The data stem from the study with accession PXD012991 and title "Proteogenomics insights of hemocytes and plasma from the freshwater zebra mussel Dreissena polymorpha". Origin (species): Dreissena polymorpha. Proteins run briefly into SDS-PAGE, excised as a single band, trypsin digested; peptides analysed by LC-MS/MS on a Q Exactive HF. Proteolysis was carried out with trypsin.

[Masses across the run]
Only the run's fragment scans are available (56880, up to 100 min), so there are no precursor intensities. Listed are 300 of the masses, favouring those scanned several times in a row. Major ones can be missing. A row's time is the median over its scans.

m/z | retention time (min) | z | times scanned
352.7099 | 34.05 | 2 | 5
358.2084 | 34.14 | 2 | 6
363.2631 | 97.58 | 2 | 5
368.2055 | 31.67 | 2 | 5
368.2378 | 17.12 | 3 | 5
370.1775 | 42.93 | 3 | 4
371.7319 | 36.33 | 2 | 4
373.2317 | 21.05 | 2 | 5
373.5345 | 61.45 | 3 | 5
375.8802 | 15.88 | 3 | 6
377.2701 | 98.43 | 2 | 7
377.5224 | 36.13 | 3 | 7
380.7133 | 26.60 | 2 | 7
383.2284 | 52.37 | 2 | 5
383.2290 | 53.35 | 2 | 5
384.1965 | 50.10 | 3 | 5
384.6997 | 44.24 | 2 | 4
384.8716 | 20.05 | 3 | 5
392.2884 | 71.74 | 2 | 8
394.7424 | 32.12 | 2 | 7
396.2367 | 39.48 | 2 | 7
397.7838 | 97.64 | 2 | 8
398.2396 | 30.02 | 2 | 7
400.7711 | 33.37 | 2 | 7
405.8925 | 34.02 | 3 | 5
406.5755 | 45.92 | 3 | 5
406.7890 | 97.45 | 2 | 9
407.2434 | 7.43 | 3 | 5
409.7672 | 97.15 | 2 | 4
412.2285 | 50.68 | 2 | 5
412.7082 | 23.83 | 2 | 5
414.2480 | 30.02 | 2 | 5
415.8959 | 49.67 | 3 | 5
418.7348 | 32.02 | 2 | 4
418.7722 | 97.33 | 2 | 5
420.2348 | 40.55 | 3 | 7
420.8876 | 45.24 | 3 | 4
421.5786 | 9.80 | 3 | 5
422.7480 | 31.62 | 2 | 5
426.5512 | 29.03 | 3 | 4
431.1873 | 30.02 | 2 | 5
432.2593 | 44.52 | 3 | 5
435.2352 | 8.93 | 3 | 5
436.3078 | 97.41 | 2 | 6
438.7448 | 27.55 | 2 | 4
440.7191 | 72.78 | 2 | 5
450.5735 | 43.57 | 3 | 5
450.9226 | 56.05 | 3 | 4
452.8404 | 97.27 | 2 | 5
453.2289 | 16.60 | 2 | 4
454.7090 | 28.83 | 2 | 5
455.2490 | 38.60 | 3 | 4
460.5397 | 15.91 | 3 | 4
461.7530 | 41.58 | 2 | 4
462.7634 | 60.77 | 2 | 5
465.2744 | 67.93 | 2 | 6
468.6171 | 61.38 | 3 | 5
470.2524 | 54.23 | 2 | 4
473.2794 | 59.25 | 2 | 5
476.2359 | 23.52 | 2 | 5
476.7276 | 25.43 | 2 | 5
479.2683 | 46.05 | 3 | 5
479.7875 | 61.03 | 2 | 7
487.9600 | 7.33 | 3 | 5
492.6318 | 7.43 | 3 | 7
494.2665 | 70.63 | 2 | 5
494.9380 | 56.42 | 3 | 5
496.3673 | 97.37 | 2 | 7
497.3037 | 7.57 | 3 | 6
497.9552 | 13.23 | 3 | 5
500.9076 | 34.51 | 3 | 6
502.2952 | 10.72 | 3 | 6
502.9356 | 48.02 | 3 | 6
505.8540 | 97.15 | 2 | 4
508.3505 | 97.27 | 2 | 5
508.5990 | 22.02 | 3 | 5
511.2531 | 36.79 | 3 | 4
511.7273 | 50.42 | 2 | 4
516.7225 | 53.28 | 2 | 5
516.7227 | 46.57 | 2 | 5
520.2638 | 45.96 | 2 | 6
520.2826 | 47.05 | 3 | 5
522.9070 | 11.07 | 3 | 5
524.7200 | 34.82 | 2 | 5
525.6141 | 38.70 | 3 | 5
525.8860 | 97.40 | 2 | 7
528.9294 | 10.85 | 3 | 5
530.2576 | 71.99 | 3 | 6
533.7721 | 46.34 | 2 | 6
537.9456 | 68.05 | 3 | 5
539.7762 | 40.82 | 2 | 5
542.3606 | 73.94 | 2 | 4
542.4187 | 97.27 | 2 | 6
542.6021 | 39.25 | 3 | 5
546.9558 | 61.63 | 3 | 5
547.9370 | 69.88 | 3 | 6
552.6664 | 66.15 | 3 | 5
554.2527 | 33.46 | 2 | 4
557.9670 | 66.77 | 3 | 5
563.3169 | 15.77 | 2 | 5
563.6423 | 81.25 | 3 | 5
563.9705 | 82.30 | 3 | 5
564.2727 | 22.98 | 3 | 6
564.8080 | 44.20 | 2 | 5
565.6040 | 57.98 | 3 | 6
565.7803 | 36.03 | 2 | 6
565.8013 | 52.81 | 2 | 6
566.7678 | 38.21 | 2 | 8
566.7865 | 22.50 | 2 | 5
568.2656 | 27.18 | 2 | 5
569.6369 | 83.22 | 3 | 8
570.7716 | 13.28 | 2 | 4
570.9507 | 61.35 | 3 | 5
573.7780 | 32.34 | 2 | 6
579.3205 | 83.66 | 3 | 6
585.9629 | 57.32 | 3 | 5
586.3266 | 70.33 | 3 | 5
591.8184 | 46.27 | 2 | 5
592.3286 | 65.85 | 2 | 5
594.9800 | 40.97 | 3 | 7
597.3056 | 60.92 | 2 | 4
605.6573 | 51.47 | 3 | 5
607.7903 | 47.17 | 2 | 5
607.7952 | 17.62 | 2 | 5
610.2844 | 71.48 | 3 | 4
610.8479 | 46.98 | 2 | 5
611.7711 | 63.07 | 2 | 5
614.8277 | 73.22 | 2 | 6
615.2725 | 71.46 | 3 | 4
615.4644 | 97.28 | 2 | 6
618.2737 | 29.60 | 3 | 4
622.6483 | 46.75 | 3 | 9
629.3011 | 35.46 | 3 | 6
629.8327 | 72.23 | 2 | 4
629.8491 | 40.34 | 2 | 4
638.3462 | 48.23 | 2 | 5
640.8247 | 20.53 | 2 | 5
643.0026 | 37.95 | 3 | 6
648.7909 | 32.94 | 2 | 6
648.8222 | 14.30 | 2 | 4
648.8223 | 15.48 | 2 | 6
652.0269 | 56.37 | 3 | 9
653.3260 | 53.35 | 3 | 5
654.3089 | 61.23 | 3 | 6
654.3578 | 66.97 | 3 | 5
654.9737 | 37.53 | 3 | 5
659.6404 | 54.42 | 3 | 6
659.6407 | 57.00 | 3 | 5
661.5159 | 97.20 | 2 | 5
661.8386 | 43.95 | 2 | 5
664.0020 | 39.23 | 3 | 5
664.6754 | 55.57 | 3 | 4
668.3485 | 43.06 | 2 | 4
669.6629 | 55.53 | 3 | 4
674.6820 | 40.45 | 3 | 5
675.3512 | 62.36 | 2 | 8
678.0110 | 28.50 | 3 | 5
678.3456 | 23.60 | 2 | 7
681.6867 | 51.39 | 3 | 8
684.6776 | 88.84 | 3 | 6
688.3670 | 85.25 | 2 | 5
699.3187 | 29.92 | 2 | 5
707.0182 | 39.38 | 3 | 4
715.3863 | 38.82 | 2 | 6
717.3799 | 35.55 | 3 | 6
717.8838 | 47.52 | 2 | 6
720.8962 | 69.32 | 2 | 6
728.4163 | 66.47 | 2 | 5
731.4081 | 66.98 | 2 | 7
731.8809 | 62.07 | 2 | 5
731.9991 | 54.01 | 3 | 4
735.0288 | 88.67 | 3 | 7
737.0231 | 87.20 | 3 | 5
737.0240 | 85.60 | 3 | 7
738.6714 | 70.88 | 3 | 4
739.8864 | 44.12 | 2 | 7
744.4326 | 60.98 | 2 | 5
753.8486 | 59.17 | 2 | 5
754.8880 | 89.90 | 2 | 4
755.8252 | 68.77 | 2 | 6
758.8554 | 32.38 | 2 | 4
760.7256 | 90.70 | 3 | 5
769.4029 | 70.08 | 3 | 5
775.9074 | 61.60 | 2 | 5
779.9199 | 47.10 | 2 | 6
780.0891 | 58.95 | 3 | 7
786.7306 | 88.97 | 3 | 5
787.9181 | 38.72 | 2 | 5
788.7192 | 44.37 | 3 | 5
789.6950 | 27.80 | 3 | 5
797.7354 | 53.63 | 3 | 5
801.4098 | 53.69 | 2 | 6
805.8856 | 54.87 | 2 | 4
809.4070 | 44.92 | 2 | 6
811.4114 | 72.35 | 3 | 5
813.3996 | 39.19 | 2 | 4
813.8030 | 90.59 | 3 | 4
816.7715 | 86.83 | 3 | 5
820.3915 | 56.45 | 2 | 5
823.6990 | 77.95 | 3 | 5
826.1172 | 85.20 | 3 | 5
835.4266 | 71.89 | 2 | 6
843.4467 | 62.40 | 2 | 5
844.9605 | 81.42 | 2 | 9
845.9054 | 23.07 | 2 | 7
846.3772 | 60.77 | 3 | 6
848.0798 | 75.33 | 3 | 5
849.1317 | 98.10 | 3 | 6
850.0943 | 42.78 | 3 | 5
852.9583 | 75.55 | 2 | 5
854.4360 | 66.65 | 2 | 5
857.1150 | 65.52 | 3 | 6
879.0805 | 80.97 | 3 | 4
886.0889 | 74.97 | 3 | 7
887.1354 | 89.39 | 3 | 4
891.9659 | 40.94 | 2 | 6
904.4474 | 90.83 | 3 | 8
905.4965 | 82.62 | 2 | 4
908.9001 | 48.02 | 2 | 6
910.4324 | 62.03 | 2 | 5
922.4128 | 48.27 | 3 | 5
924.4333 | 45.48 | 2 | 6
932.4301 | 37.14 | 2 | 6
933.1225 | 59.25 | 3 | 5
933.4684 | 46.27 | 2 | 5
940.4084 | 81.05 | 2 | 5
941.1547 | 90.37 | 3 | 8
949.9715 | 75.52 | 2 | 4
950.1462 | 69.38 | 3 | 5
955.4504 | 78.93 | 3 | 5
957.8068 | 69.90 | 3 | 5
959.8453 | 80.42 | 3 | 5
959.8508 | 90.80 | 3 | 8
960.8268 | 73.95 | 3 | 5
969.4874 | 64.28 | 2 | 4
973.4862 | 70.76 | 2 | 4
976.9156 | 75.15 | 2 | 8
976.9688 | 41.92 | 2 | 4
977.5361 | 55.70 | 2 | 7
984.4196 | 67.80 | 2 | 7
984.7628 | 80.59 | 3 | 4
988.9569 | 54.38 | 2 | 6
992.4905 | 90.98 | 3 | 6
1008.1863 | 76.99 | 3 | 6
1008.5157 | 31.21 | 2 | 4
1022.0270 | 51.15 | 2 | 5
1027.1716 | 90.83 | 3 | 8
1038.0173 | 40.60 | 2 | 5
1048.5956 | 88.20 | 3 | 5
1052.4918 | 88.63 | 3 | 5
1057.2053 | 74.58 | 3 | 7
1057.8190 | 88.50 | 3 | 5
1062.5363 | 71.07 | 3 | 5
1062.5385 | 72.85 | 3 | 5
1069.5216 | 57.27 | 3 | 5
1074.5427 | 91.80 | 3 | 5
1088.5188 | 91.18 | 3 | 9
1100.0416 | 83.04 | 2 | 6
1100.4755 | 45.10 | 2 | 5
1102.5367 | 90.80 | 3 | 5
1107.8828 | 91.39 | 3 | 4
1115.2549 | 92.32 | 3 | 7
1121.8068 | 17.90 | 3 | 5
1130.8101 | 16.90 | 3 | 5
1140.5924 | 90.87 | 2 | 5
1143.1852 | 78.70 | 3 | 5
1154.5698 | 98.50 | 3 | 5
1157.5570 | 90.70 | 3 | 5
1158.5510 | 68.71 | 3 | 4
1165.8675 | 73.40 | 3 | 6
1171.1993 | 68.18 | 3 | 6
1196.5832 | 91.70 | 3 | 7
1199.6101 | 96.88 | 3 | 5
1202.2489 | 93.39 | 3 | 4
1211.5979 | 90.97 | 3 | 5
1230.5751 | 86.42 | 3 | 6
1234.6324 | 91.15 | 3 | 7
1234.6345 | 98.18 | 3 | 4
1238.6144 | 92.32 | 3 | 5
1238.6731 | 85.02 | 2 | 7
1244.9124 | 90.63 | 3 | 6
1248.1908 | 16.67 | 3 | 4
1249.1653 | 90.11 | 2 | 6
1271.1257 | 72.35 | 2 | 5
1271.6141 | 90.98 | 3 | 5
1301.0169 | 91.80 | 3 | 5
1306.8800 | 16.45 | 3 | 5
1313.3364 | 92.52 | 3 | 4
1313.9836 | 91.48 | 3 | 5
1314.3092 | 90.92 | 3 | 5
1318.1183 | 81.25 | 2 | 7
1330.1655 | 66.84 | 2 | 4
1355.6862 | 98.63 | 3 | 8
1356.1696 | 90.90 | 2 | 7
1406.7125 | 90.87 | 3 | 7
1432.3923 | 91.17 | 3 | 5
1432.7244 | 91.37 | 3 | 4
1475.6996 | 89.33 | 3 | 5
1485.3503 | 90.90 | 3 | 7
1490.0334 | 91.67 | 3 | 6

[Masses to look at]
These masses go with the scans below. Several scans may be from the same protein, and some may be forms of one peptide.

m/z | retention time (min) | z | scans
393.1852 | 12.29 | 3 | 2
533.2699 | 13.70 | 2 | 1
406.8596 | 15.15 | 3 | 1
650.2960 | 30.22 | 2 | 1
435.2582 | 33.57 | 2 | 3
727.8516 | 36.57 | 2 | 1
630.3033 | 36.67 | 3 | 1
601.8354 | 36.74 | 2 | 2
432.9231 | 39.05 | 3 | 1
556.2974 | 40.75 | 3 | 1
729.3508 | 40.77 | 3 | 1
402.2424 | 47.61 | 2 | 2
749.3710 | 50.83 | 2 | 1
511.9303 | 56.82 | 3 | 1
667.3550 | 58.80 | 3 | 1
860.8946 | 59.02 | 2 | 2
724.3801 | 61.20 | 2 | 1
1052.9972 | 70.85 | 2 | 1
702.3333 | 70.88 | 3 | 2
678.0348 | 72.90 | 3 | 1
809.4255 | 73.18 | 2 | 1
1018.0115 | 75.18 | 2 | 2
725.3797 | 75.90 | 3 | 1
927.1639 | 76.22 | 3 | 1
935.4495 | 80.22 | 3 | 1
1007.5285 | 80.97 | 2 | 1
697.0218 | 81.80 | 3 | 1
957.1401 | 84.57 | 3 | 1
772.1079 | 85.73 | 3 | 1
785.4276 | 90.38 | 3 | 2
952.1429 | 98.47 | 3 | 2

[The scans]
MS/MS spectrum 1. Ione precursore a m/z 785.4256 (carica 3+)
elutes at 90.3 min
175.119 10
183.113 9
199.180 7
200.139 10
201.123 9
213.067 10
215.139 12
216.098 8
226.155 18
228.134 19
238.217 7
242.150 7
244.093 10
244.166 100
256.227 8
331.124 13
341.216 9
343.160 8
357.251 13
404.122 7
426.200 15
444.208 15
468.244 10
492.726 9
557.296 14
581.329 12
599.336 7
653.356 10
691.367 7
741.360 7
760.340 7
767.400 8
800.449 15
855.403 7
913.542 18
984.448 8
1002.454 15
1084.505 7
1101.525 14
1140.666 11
Candidate peptides:
- ELKDIC(cam)NEVLNLLDNTLIPK [90%]
Matched peaks: 200.139 internal LN-CO; 215.139 a2; 216.098 internal NT; 226.155 y2-H2O; 228.134 internal LN; 244.093 internal NE; 244.166 y2; 331.124 internal DNT; 341.216 internal LNL; 343.160 internal NEV; 357.251 y3; 404.122 internal C(cam)NE; 444.208 internal LDNT; 468.244 b4-H2O; 492.726 b8-H2O++; 581.329 b5-H2O; 599.336 b5; 741.360 b6-H2O; 800.449 y7; 855.403 b7-H2O; 913.542 y8; 984.448 b8-H2O; 1002.454 b8; 1084.505 b9-NH3; 1101.525 b9; 1140.666 y10

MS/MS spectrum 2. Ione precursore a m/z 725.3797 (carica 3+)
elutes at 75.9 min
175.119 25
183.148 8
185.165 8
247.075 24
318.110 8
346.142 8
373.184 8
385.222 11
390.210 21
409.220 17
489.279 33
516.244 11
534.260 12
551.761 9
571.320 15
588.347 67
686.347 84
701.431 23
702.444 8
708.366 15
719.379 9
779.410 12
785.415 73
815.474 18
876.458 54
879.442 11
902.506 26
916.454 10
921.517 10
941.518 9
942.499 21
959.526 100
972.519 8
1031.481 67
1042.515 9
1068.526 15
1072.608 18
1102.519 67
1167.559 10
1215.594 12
Candidate peptides:
- RIDSVDVMDALGSNIVVNTR [99%]
Matched peaks: 175.119 y1; 247.075 internal MD; 318.110 internal MDA; 346.142 internal DVM; 373.184 y3-NH3; 385.222 b3; 390.210 y3; 489.279 y4; 516.244 b9++; 551.761 b10++; 571.320 b5; 588.347 y5; 686.347 b6; 701.431 y6; 719.379 precursor-H2O+++; 785.415 b7; 815.474 y7; 902.506 y8; 916.454 b8; 941.518 y9-H2O; 942.499 y9-NH3; 959.526 y9; 1031.481 b9; 1072.608 y10; 1102.519 b10; 1215.594 b11

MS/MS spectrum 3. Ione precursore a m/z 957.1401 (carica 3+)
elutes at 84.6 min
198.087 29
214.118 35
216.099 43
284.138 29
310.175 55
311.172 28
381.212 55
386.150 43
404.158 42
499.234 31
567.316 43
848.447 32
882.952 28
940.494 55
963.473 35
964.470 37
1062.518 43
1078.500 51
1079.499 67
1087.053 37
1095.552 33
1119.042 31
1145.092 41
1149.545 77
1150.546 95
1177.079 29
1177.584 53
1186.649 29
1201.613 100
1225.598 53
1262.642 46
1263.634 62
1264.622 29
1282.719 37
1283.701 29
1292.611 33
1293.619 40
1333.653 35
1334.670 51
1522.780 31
Candidate peptides:
- GMNTLVQM(ox)VDELSNEERNLLSVAYK [90%]
Matched peaks: 310.175 y2; 381.212 y3; 386.150 b4-H2O; 404.158 b4; 499.234 b5-H2O; 567.316 y5; 882.952 y15++; 1119.042 y19-NH3++; 1145.092 y20-CH4SO++; 1177.079 y20++; 1177.584 y20++ M+1; 1522.780 y13

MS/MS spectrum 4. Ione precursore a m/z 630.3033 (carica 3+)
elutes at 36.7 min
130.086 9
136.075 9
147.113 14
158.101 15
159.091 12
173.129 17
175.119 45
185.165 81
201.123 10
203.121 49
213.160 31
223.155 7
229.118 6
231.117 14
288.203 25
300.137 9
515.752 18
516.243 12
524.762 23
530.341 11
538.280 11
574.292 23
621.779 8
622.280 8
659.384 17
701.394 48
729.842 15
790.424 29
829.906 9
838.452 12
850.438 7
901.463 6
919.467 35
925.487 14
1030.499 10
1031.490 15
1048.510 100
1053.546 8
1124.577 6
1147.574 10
Candidate peptides:
- MVSISSC(cam)AQSHPSSIAAR [90%]
Matched peaks: 175.119 y1; 203.121 a2; 231.117 b2; 300.137 b3-H2O; 701.394 y7; 729.842 y14++; 829.906 y16++; 838.452 y8; 925.487 y9; 1053.546 y10; 1124.577 y11

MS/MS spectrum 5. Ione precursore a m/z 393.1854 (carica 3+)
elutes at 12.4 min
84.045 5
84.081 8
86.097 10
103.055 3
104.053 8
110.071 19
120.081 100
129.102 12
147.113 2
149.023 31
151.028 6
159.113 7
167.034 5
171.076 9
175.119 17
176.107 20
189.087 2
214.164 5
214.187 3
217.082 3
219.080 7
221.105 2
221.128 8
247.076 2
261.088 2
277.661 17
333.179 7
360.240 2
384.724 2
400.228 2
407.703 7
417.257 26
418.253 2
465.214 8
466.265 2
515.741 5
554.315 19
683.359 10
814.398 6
Candidate peptides:
- FTDMEHGGKR [99%]
Matched peaks: 84.045 E-H2O immonium; 84.081 K-NH3 immonium; 104.053 M immonium; 110.071 H immonium; 120.081 F immonium; 175.119 y1; 189.087 internal TD-CO; 217.082 internal TD; 219.080 internal DM-CO; 221.128 a2; 247.076 internal DM; 261.088 internal ME; 277.661 y5++; 333.179 y6-H2O++; 400.228 y4-NH3; 407.703 y7++; 417.257 y4; 465.214 y8++; 515.741 y9++; 554.315 y5; 683.359 y6; 814.398 y7

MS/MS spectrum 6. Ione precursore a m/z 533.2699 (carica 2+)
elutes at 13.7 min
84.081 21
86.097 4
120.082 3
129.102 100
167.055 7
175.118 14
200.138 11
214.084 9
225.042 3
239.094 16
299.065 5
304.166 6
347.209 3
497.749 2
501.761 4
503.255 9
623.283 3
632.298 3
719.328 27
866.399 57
Candidate peptides:
- AKFSEQAER [99%]
Matched peaks: 84.081 K-NH3 immonium; 120.082 F immonium; 175.118 y1; 200.138 b2; 347.209 b3; 497.749 y8++; 503.255 y4; 632.298 y5; 719.328 y6; 866.399 y7

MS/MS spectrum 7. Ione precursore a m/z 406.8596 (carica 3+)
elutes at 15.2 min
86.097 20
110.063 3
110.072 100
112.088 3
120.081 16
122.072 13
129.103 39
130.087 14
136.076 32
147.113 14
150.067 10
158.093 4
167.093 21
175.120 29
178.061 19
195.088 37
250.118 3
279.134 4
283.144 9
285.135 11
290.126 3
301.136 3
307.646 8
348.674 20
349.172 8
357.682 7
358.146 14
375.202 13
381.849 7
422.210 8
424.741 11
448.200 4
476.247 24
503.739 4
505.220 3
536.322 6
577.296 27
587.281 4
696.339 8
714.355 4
Candidate peptides:
- GHYFHTTAER [99%]
Matched peaks: 110.072 H immonium; 112.088 R-NH3 immonium; 120.081 F immonium; 136.076 Y immonium; 158.093 y1-NH3; 167.093 a2; 175.120 y1; 195.088 b2; 285.135 internal FH; 348.674 y6-H2O++; 349.172 y6-NH3++; 357.682 y6++; 375.202 y3; 422.210 y7-H2O++; 448.200 internal HYF; 476.247 y4; 503.739 y8-H2O++; 505.220 b4; 577.296 y5; 696.339 y6-H2O; 714.355 y6

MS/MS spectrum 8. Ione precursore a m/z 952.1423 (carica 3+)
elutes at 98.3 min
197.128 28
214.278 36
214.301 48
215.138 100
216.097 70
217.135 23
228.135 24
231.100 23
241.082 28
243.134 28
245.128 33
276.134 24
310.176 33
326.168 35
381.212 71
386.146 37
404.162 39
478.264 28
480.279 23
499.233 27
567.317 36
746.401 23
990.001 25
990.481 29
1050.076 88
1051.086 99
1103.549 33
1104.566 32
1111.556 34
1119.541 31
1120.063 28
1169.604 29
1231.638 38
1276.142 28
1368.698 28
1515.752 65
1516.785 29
Candidate peptides:
- GMNTLVQMVDELSNEERNLLSVAYK selected as M+1 [90%]
Matched peaks: 310.176 y2; 381.212 y3; 386.146 b4-H2O; 404.162 b4; 480.279 y4; 499.233 b5-H2O; 567.317 y5; 990.001 y17++; 1119.541 y19++; 1276.142 y22++

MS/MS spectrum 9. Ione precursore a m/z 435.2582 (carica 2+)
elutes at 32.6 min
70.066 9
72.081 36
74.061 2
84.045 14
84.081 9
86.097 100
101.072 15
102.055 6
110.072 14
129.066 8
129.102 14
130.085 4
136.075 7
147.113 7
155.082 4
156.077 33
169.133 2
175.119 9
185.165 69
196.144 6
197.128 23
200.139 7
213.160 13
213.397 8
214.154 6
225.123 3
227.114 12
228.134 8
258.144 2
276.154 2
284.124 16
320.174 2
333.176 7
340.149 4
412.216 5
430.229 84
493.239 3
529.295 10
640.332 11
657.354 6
Candidate peptides:
- LVQVPGEK [99%]
Matched peaks: 70.066 P immonium; 72.081 V immonium; 84.045 E-H2O immonium; 84.081 K-NH3 immonium; 86.097 L/I immonium; 101.072 Q immonium; 102.055 E immonium; 129.102 y1-H2O; 130.085 y1-NH3; 147.113 y1; 155.082 internal PG; 169.133 internal VP-CO; 185.165 a2; 197.128 internal VP; 200.139 internal VQ-CO; 213.160 b2; 228.134 internal VQ; 258.144 y2-H2O; 276.154 y2; 284.124 internal PGE; 320.174 y6-H2O++; 333.176 y3; 412.216 y4-H2O; 430.229 y4; 529.295 y5; 640.332 y6-NH3; 657.354 y6

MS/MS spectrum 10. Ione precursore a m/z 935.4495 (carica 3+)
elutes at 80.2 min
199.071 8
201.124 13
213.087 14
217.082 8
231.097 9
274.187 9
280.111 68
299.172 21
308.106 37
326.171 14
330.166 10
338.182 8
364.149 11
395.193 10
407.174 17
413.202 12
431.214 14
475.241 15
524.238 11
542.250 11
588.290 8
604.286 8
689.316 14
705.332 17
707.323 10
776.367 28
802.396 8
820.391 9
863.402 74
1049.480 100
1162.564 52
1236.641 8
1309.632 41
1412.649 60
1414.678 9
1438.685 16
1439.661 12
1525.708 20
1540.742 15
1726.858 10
Candidate peptides:
- C(cam)FVTSEIIQWKPFC(cam)QQFESELK [60%]
Matched peaks: 280.111 a2; 308.106 b2; 330.166 internal SEI; 364.149 internal FES; 407.174 b3; 431.214 internal TSEI; 588.290 y5-NH3; 1412.649 y11; 1540.742 y12

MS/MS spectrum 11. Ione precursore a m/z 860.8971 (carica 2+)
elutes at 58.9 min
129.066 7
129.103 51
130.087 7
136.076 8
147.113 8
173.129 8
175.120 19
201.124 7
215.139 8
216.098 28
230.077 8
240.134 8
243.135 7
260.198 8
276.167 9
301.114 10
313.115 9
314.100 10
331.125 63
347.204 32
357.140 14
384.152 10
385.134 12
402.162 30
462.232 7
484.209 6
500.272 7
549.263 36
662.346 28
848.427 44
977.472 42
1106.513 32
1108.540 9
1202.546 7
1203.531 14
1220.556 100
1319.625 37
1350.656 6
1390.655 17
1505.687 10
Candidate peptides:
- TNDAVNEEWISDATR [90%]
Matched peaks: 173.129 internal IS-CO; 175.120 y1; 201.124 internal IS; 216.098 b2; 230.077 internal ND; 276.167 y2; 301.114 internal NDA; 313.115 b3-H2O; 314.100 b3-NH3; 331.125 b3; 347.204 y3; 384.152 b4-H2O; 385.134 b4-NH3; 402.162 b4; 462.232 y4; 484.209 b5-NH3; 549.263 y5; 662.346 y6; 848.427 y7; 977.472 y8; 1106.513 y9; 1202.546 y10-H2O; 1203.531 y10-NH3; 1220.556 y10; 1319.625 y11; 1390.655 y12; 1505.687 y13

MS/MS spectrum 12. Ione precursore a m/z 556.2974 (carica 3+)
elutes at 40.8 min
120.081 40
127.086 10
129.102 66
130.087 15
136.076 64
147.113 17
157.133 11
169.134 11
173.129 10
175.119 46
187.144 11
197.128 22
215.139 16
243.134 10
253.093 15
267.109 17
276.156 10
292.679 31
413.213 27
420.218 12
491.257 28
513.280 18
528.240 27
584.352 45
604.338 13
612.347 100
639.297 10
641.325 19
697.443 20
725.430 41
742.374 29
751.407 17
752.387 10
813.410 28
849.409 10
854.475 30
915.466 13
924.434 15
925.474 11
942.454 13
Candidate peptides:
- AIRDGVIEATIDHEK [99%]
Matched peaks: 129.102 y1-H2O; 130.087 y1-NH3; 147.113 y1; 157.133 a2; 187.144 internal TI-CO; 197.128 internal TI-H2O; 215.139 internal TI; 243.134 internal IE; 253.093 internal DH; 267.109 internal HE; 276.156 y2; 413.213 y3; 513.280 b5; 528.240 y4; 584.352 a6; 612.347 b6; 641.325 y5; 725.430 b7; 742.374 y6; 813.410 y7; 854.475 b8; 924.434 y8-H2O; 942.454 y8

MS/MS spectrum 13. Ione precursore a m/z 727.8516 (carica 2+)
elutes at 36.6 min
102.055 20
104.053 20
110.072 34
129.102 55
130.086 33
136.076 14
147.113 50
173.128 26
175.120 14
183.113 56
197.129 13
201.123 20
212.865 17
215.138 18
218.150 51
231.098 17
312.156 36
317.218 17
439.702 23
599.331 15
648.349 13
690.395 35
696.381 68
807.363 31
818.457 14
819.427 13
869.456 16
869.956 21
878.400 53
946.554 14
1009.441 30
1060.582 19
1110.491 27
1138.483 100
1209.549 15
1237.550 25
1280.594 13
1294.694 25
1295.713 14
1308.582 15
Candidate peptides:
- SREAYAEAMEVAK [99%]
Matched peaks: 102.055 E immonium; 104.053 M immonium; 129.102 y1-H2O; 130.086 y1-NH3; 136.076 Y immonium; 147.113 y1; 201.123 y2-NH3; 218.150 y2; 317.218 y3; 439.702 b8++; 807.363 b7; 878.400 b8; 1009.441 b9; 1110.491 a10; 1138.483 b10; 1209.549 a11; 1237.550 b11; 1280.594 a12; 1308.582 b12

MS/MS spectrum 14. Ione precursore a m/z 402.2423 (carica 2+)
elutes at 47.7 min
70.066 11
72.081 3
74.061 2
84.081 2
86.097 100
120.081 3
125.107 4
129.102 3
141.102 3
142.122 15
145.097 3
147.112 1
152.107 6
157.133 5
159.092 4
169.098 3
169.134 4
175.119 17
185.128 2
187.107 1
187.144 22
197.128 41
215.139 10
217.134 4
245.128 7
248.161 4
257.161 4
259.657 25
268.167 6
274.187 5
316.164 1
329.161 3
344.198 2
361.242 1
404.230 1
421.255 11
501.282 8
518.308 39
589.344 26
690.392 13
Candidate peptides:
- LTAPFVR [99%]
Matched peaks: 70.066 P immonium; 72.081 V immonium; 74.061 T immonium; 86.097 L/I immonium; 120.081 F immonium; 141.102 internal AP-CO; 169.098 internal AP; 175.119 y1; 187.144 a2; 197.128 b2-H2O; 215.139 b2; 217.134 internal PF-CO; 245.128 internal PF; 257.161 y2-NH3; 259.657 y4++; 268.167 b3-H2O; 274.187 y2; 316.164 internal APF; 344.198 internal PFV; 404.230 y3-NH3; 421.255 y3; 501.282 y4-NH3; 518.308 y4; 589.344 y5; 690.392 y6

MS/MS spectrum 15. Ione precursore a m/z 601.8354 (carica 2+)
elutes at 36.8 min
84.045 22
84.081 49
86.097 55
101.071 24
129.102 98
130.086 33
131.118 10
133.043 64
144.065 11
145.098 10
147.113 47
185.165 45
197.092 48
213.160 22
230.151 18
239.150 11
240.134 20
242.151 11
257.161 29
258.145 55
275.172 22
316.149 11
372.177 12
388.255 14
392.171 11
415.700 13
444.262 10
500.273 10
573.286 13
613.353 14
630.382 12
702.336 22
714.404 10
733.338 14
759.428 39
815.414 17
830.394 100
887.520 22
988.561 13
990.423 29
Candidate peptides:
- (ac)-TATKEELLQK [99%]
Matched peaks: 84.045 E-H2O immonium; 84.081 K-NH3 immonium; 86.097 L/I immonium; 101.071 Q immonium; 129.102 y1-H2O; 130.086 y1-NH3; 144.065 b1; 147.113 y1; 197.092 b2-H2O; 230.151 internal TK; 242.151 internal LQ; 257.161 y2-H2O; 258.145 y2-NH3; 275.172 y2; 316.149 b3; 372.177 internal EEL; 388.255 y3; 444.262 y7++; 500.273 internal KEEL; 573.286 b5; 613.353 y5-NH3; 630.382 y5; 702.336 b6; 759.428 y6; 815.414 b7; 887.520 y7; 988.561 y8

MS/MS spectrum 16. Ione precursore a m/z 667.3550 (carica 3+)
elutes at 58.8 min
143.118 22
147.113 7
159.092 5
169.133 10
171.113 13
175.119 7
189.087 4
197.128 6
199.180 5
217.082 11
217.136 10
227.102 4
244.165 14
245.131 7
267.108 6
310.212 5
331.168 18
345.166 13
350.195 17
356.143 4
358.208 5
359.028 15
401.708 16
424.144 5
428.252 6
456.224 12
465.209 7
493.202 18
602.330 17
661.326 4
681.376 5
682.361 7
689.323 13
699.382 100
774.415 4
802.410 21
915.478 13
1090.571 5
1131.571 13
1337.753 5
Candidate peptides:
- VAPEEHPVLITDPPFNPK [90%]
Matched peaks: 143.118 a2; 147.113 y1; 169.133 internal PV-CO; 171.113 b2; 189.087 internal TD-CO; 197.128 internal PV; 217.082 internal TD; 227.102 internal PE; 244.165 y2; 267.108 internal EH; 310.212 internal PVL; 350.195 y6++; 356.143 internal PEE; 358.208 y3; 456.224 internal PPFN; 493.202 internal PEEH; 602.330 y5; 682.361 y6-NH3; 689.323 internal PEEHPV; 699.382 y6; 915.478 y16++; 1337.753 y12

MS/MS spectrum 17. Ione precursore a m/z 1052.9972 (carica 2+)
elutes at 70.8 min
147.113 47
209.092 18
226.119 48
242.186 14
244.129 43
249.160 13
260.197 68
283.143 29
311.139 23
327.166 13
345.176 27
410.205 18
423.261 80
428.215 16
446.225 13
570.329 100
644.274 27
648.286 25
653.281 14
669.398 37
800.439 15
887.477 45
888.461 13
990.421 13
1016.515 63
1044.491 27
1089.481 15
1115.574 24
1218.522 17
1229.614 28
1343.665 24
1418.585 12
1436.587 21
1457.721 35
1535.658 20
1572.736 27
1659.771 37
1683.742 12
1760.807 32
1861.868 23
Candidate peptides:
- DKTTSDNNNVESMVFYLK [99%]
Matched peaks: 147.113 y1; 226.119 b2-H2O; 242.186 y2-H2O; 244.129 b2; 260.197 y2; 283.143 internal FY-CO; 311.139 internal FY; 327.166 b3-H2O; 345.176 b3; 410.205 internal VFY; 423.261 y3; 428.215 b4-H2O; 446.225 b4; 570.329 y4; 644.274 b12-H2O++; 648.286 b6; 653.281 b12++; 669.398 y5; 800.439 y6; 887.477 y7; 990.421 b9; 1016.515 y8; 1044.491 precursor-NH3++; 1089.481 b10; 1115.574 y9; 1218.522 b11; 1229.614 y10; 1343.665 y11; 1418.585 b13-H2O; 1436.587 b13; 1457.721 y12; 1535.658 b14; 1572.736 y13; 1659.771 y14; 1760.807 y15; 1861.868 y16

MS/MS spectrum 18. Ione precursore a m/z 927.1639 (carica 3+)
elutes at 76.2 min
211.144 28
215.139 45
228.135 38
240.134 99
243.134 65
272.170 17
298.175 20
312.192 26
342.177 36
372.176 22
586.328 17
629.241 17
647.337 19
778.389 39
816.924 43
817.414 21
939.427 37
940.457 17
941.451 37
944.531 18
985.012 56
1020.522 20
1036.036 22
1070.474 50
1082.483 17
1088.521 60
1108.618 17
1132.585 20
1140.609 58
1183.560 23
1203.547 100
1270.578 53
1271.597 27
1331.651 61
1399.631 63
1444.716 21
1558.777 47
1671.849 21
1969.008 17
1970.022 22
Candidate peptides:
- LEEKPLTPSLLNLKDFYMTNSIGR [99%]
Matched peaks: 211.144 internal PL; 215.139 a2; 228.135 internal LN; 243.134 b2; 298.175 internal PSL; 312.192 internal PLT; 372.176 b3; 778.389 y7; 941.451 y8; 985.012 y17++; 1088.521 y9; 1108.618 b10; 1140.609 y20++; 1203.547 y10; 1331.651 y11; 1444.716 y12; 1558.777 y13; 1671.849 y14; 1969.008 y17; 1970.022 y17 M+1

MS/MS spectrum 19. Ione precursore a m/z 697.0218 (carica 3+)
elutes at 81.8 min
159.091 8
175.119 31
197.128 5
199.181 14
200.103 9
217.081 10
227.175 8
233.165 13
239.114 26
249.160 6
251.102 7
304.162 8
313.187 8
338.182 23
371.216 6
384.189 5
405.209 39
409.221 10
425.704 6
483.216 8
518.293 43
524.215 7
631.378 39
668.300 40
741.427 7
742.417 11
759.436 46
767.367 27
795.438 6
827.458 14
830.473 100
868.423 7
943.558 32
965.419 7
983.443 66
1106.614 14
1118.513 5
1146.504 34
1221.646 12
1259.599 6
Candidate peptides:
- THVAGSDVTDYLAQLLTER [99%]
Matched peaks: 175.119 y1; 199.181 internal LL-CO; 200.103 internal AQ; 217.081 internal TD; 227.175 internal LL; 239.114 b2; 304.162 y2; 313.187 internal LAQ; 338.182 b3; 371.216 y6-H2O++; 384.189 b8++; 405.209 y3; 409.221 b4; 425.704 b9-H2O++; 483.216 b10-H2O++; 518.293 y4; 631.378 y5; 668.300 b7; 741.427 y6-H2O; 759.436 y6; 767.367 b8; 830.473 y7; 868.423 b9; 943.558 y8; 983.443 b10; 1106.614 y9; 1118.513 a11; 1146.504 b11; 1221.646 y10; 1259.599 b12

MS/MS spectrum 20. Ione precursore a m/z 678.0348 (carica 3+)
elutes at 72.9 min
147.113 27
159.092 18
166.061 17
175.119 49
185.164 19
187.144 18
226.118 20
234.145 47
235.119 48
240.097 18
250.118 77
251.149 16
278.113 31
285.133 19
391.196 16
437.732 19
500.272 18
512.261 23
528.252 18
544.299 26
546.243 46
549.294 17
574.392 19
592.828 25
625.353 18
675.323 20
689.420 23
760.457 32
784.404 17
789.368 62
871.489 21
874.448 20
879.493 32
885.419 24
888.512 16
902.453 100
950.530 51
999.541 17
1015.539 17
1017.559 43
Candidate peptides:
- NYLHFNLIEQADKLVSK [99%]
Matched peaks: 147.113 y1; 234.145 y2; 250.118 a2; 251.149 internal LH; 278.113 b2; 285.133 internal HF; 391.196 b3; 500.272 y9-H2O++; 512.261 internal LHFN; 528.252 b4; 574.392 y5; 675.323 b5; 689.420 y6; 760.457 y7; 789.368 b6; 871.489 y8-NH3; 885.419 b7-NH3; 888.512 y8; 902.453 b7; 950.530 y16-H2O++; 999.541 y9-H2O; 1015.539 b8; 1017.559 y9

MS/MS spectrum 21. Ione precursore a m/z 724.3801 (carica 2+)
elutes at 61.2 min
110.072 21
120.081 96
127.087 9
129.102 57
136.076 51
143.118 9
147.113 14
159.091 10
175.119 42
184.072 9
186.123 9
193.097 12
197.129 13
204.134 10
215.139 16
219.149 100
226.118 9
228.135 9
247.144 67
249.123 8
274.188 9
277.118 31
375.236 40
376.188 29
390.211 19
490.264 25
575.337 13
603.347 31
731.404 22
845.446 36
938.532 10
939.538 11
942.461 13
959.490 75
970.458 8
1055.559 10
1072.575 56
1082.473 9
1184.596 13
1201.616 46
Candidate peptides:
- VFELNNQLDTVR [99%]
Matched peaks: 120.081 F immonium; 175.119 y1; 219.149 a2; 228.135 internal LN; 247.144 b2; 249.123 internal FE-CO; 274.188 y2; 277.118 internal FE; 375.236 y3; 376.188 b3; 490.264 y4; 603.347 y5; 731.404 y6; 845.446 y7; 942.461 y8-NH3; 959.490 y8; 1072.575 y9; 1184.596 y10-NH3; 1201.616 y10

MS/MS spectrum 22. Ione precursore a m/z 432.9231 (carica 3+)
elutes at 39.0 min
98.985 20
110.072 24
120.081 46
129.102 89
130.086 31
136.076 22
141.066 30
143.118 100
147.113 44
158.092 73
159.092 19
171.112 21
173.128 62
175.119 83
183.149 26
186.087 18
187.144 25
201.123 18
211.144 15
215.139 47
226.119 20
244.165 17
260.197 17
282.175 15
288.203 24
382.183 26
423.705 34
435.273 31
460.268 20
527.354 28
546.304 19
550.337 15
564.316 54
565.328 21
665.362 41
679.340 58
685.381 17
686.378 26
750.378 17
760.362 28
Candidate peptides:
- AVEDKNIGPLIK [90%]
Matched peaks: 129.102 y1-H2O; 130.086 y1-NH3; 143.118 a2; 147.113 y1; 171.112 b2; 187.144 y3++; 260.197 y2; 527.354 y5
Probably mixed in: NADEFLR (2+, m/z 432.71): 175.119 y1; 186.087 b2; 288.203 y2; 435.273 y3; 564.316 y4; 679.340 y5; 750.378 y6

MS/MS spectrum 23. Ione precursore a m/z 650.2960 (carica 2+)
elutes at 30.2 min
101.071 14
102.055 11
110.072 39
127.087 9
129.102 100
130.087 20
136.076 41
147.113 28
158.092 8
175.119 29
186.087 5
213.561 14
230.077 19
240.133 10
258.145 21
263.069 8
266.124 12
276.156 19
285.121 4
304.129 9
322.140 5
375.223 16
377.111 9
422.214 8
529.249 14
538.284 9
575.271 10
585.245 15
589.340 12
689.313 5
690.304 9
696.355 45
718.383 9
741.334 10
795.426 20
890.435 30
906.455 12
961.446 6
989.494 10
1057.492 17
Candidate peptides:
- GGDM(ox)QVGTYVEK [99%]
Matched peaks: 101.071 Q immonium; 102.055 E immonium; 129.102 y1-H2O; 130.087 y1-NH3; 136.076 Y immonium; 147.113 y1; 230.077 b3; 258.145 y2-H2O; 276.156 y2; 304.129 internal GTY-H2O; 322.140 internal GTY; 375.223 y3; 377.111 b4; 538.284 y4; 696.355 y6; 795.426 y7; 906.455 y8-NH3

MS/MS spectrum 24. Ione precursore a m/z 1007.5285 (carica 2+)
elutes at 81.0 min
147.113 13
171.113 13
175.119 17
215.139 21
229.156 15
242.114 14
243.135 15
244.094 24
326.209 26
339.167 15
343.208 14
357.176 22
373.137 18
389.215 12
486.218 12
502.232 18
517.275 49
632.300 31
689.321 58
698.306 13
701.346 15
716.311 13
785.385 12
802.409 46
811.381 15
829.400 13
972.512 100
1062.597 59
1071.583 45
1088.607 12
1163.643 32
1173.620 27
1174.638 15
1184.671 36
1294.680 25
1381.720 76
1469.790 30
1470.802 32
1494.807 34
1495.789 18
Candidate peptides:
- TPASYISMTPVLSLYASGR [90%]
Matched peaks: 171.113 a2; 175.119 y1; 339.167 b4-H2O; 357.176 b4; 502.232 b5-H2O; 1062.597 y10; 1163.643 y11; 1294.680 y12; 1381.720 y13; 1494.807 y14

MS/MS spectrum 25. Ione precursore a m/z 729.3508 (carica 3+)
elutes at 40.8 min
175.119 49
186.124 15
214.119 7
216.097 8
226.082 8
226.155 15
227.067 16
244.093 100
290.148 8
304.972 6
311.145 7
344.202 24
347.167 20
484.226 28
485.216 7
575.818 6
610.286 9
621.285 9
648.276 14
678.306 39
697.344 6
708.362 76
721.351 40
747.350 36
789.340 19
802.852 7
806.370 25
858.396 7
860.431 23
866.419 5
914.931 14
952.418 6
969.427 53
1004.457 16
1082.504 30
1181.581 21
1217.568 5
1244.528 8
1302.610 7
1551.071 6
Candidate peptides:
- DQLPKDC(cam)FVIYQGHHGDR selected as M+1 [99%]
Matched peaks: 175.119 y1; 216.097 a2; 226.082 b2-H2O; 226.155 internal PK; 227.067 b2-NH3; 244.093 b2; 290.148 y2; 311.145 y5++; 347.167 y3; 484.226 y4; 485.216 y8++; 610.286 y15+++; 621.285 y5; 648.276 internal PKDC(cam)F; 678.306 y6; 697.344 b6; 747.350 internal PKDC(cam)FV; 789.340 y7-NH3; 806.370 y7; 914.931 y15++; 969.427 y8; 1004.457 b8; 1082.504 y9; 1181.581 y10

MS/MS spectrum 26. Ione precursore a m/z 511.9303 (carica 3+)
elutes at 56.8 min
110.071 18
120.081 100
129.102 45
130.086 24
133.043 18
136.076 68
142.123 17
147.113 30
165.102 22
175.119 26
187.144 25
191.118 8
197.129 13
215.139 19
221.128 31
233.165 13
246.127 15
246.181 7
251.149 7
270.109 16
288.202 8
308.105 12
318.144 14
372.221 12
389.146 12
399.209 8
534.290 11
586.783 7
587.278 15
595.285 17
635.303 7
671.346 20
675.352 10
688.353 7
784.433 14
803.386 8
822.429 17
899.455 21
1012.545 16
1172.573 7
Candidate peptides:
- ITFC(cam)LDIHNSSVK [99%]
Matched peaks: 110.071 H immonium; 120.081 F immonium; 129.102 y1-H2O; 130.086 y1-NH3; 133.043 C(cam) immonium; 147.113 y1; 187.144 a2; 197.129 b2-H2O; 215.139 b2; 246.181 y2; 251.149 internal IH; 308.105 internal FC(cam); 389.146 internal C(cam)LD; 534.290 y5; 586.783 y10++; 671.346 y6; 784.433 y7; 899.455 y8; 1012.545 y9; 1172.573 y10

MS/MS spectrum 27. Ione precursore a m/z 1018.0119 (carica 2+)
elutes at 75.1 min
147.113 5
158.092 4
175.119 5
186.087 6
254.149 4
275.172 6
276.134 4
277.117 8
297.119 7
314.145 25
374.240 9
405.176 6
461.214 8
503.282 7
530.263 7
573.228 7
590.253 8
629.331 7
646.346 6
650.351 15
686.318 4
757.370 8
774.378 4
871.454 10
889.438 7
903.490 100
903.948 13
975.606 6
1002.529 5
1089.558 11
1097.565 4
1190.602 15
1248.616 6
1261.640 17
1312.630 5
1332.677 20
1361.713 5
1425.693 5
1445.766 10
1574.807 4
Candidate peptides:
- NNPPSVLYM(ox)LGADEGALTR selected as M+1 [75%]
Matched peaks: 158.092 y1-NH3; 175.119 y1; 629.331 y6-NH3; 646.346 y6; 889.438 y9; 1002.529 y10; 1248.616 y12-CH4SO; 1312.630 y12; 1361.713 y13-CH4SO; 1425.693 y13

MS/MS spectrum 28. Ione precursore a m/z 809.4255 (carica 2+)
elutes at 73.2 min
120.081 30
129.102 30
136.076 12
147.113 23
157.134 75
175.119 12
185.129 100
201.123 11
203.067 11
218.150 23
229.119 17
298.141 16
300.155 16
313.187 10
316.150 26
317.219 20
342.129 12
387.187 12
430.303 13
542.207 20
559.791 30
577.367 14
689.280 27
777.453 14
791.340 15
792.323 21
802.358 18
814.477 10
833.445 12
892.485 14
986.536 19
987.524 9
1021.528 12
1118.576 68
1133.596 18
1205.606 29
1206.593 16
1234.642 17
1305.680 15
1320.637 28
Candidate peptides:
- LALDSPEDAEFIVAK [99%]
Matched peaks: 120.081 F immonium; 129.102 y1-H2O; 147.113 y1; 157.134 a2; 185.129 b2; 201.123 y2-NH3; 203.067 internal DS; 218.150 y2; 229.119 internal LD; 298.141 internal LDS-H2O; 300.155 internal ALD; 316.150 internal LDS; 317.219 y3; 342.129 internal PED; 387.187 internal ALDS; 430.303 y4; 542.207 internal PEDAE; 559.791 y10++; 577.367 y5; 689.280 internal PEDAEF; 777.453 y7; 892.485 y8; 1021.528 y9; 1118.576 y10; 1205.606 y11; 1320.637 y12

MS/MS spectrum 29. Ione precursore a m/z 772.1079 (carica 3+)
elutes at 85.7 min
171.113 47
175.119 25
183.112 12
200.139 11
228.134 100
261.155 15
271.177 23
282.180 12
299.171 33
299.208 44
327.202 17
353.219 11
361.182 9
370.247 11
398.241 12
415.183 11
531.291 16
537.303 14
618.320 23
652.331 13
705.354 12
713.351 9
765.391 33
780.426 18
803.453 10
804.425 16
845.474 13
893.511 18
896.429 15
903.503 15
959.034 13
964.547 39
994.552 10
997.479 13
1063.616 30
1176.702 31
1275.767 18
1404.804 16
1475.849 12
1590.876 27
Candidate peptides:
- VAGVAGGLVDAEVLVALKDYLNK [99%]
Matched peaks: 171.113 b2; 200.139 a3; 228.134 b3; 261.155 y2; 299.171 internal AGVA; 299.208 a4; 327.202 b4; 370.247 a5; 398.241 b5; 415.183 internal VDAE; 537.303 y4; 652.331 y5; 780.426 y6; 845.474 y15++; 893.511 y7; 959.034 y18++; 964.547 y8; 994.552 y19++; 1063.616 y9; 1176.702 y10; 1275.767 y11; 1404.804 y12; 1475.849 y13; 1590.876 y14

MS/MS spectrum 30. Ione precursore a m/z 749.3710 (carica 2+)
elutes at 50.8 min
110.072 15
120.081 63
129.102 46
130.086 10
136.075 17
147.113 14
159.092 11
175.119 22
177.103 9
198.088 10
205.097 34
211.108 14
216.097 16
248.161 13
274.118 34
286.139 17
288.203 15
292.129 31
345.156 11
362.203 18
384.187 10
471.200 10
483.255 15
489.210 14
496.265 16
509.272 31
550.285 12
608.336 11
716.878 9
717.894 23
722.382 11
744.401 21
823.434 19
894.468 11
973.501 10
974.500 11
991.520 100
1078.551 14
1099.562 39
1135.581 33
Candidate peptides:
- FGSAGSPATNVFNTK [99%]
Matched peaks: 120.081 F immonium; 129.102 y1-H2O; 130.086 y1-NH3; 147.113 y1; 177.103 a2; 198.088 internal TN-H2O; 205.097 b2; 216.097 internal TN; 248.161 y2; 274.118 b3-H2O; 292.129 b3; 345.156 b4-H2O; 362.203 y3; 384.187 internal PATN; 483.255 internal PATNV; 489.210 b6-H2O; 496.265 y9++; 509.272 y4; 608.336 y5; 722.382 y6; 823.434 y7; 894.468 y8; 973.501 y9-H2O; 974.500 y9-NH3; 991.520 y9; 1078.551 y10; 1135.581 y11

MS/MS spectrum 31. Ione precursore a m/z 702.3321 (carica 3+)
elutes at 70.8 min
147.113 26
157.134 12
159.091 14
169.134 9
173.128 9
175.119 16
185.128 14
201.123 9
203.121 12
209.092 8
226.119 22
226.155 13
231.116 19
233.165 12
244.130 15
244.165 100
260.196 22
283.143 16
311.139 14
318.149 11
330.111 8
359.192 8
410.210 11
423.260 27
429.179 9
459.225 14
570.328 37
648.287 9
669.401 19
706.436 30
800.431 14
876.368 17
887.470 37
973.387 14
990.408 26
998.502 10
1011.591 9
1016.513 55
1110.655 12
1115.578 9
The same neutral mass as scan 17, at another charge and at about the same time. The peaks in common include scan 17's y2, y3, y4, y5, y6, y7, y8 and y9.
Candidate peptides:
- DKTTSDNNNVESMVFYLK [99%]
Matched peaks: 147.113 y1; 203.121 internal MV-CO; 226.119 b2-H2O; 231.116 internal MV; 244.130 b2; 260.196 y2; 283.143 internal FY-CO; 311.139 internal FY; 318.149 internal SMV; 410.210 internal VFY; 423.260 y3; 570.328 y4; 648.287 b6; 669.401 y5; 800.431 y6; 876.368 b8; 887.470 y7; 973.387 b9-NH3; 990.408 b9; 998.502 y8-H2O; 1016.513 y8; 1115.578 y9

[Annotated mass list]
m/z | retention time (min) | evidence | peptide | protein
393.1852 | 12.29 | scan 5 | FTDMEHGGKR | NADH-ubiquinone oxidoreductase 75 kDa subunit, mitochondrial (A0A9D4IPI0)
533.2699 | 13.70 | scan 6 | AKFSEQAER | 14-3-3 domain-containing protein (A0A9D4I938)
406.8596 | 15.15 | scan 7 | GHYFHTTAER | Actin (A0A9D4KXX3)
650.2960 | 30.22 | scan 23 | GGDM(ox)QVGTYVEK | NADH-ubiquinone oxidoreductase 75 kDa subunit, mitochondrial (A0A9D4IPI0)
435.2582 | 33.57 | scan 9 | LVQVPGEK | NADH-ubiquinone oxidoreductase 75 kDa subunit, mitochondrial (A0A9D4IPI0)
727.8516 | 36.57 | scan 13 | SREAYAEAMEVAK | 14-3-3 domain-containing protein (A0A9D4I938)
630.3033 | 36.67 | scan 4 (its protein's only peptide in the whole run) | MVSISSC(cam)AQSHPSSIAAR | AB hydrolase-1 domain-containing protein (A0A9D4J029) (rests on one peptide)
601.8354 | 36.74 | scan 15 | (ac)-TATKEELLQK | 14-3-3 domain-containing protein (A0A9D4I938)
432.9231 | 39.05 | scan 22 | AVEDKNIGPLIK | NADH-ubiquinone oxidoreductase 75 kDa subunit, mitochondrial (A0A9D4IPI0)
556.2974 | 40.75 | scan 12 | AIRDGVIEATIDHEK | 26S proteasome regulatory subunit RPN3 (A0A9D4BQ80)
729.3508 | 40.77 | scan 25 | DQLPKDC(cam)FVIYQGHHGDR selected as M+1 | NADH-ubiquinone oxidoreductase 75 kDa subunit, mitochondrial (A0A9D4IPI0)
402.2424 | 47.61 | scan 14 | LTAPFVR | NADH-ubiquinone oxidoreductase 75 kDa subunit, mitochondrial (A0A9D4IPI0)
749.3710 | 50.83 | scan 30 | FGSAGSPATNVFNTK | PCI domain-containing protein (A0A9D4LRE2)
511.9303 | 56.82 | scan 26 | ITFC(cam)LDIHNSSVK | 26S proteasome regulatory subunit RPN3 (A0A9D4BQ80)
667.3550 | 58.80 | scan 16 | VAPEEHPVLITDPPFNPK | Actin (A0A9D4KXX3)
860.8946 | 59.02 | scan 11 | TNDAVNEEWISDATR | NADH-ubiquinone oxidoreductase 75 kDa subunit, mitochondrial (A0A9D4IPI0)
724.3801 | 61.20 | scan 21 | VFELNNQLDTVR | 26S proteasome regulatory subunit RPN3 (A0A9D4BQ80)
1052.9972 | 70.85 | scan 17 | DKTTSDNNNVESMVFYLK | 14-3-3 domain-containing protein (A0A9D4I938)
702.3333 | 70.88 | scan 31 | DKTTSDNNNVESMVFYLK | 14-3-3 domain-containing protein (A0A9D4I938)
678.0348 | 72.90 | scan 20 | NYLHFNLIEQADKLVSK | 26S proteasome regulatory subunit RPN3 (A0A9D4BQ80)
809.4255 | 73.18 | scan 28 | LALDSPEDAEFIVAK | 26S proteasome regulatory subunit RPN3 (A0A9D4BQ80)
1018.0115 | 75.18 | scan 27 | NNPPSVLYM(ox)LGADEGALTR selected as M+1 (uncertain) | NADH-ubiquinone oxidoreductase 75 kDa subunit, mitochondrial (A0A9D4IPI0), if the peptide is right
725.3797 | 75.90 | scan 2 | RIDSVDVMDALGSNIVVNTR | NADH-ubiquinone oxidoreductase 75 kDa subunit, mitochondrial (A0A9D4IPI0)
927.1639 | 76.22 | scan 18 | LEEKPLTPSLLNLKDFYMTNSIGR | NADH-ubiquinone oxidoreductase 75 kDa subunit, mitochondrial (A0A9D4IPI0)
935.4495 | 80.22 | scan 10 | C(cam)FVTSEIIQWKPFC(cam)QQFESELK (uncertain) | PCI domain-containing protein (A0A9D4LRE2), if the peptide is right
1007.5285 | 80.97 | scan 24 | TPASYISMTPVLSLYASGR | Actin (A0A9D4KXX3)
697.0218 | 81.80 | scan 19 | THVAGSDVTDYLAQLLTER | Actin (A0A9D4KXX3)
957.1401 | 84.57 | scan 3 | GMNTLVQM(ox)VDELSNEERNLLSVAYK | 14-3-3 domain-containing protein (A0A9D4I938)
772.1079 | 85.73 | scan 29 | VAGVAGGLVDAEVLVALKDYLNK | a variant or close relative of NADH-ubiquinone oxidoreductase 75 kDa subunit, mitochondrial (A0A9D4IPI0)
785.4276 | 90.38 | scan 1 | ELKDIC(cam)NEVLNLLDNTLIPK | 14-3-3 domain-containing protein (A0A9D4I938)
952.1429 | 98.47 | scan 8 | GMNTLVQMVDELSNEERNLLSVAYK selected as M+1 | 14-3-3 domain-containing protein (A0A9D4I938)

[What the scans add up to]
- Scans 1, 3, 6, 8, 13, 15, 17 and 31: 6 peptides of 14-3-3 domain-containing protein (DPMN_187485, A0A9D4I938). These scans cover residues 2-20, 27-51, 91-110, 113-130 and 155-167 of its 251 residues.
- Scans 2, 5, 9, 11, 14, 18, 22, 23, 25 and 29: 10 peptides of NADH-ubiquinone oxidoreductase 75 kDa subunit, mitochondrial (DPMN_161257, A0A9D4IPI0) or of its close relatives. Scan 27 may belong here too.
- Scans 7, 16, 19 and 24: 4 peptides of Actin (DPMN_089264, A0A9D4KXX3). These scans cover residues 102-119, 135-153 and 184-212 of its 381 residues.
- Scans 12, 20, 21, 26 and 28: 5 peptides of 26S proteasome regulatory subunit RPN3 (DPMN_078434, A0A9D4BQ80). These scans cover residues 210-221, 250-266, 419-448 and 473-485 of its 527 residues.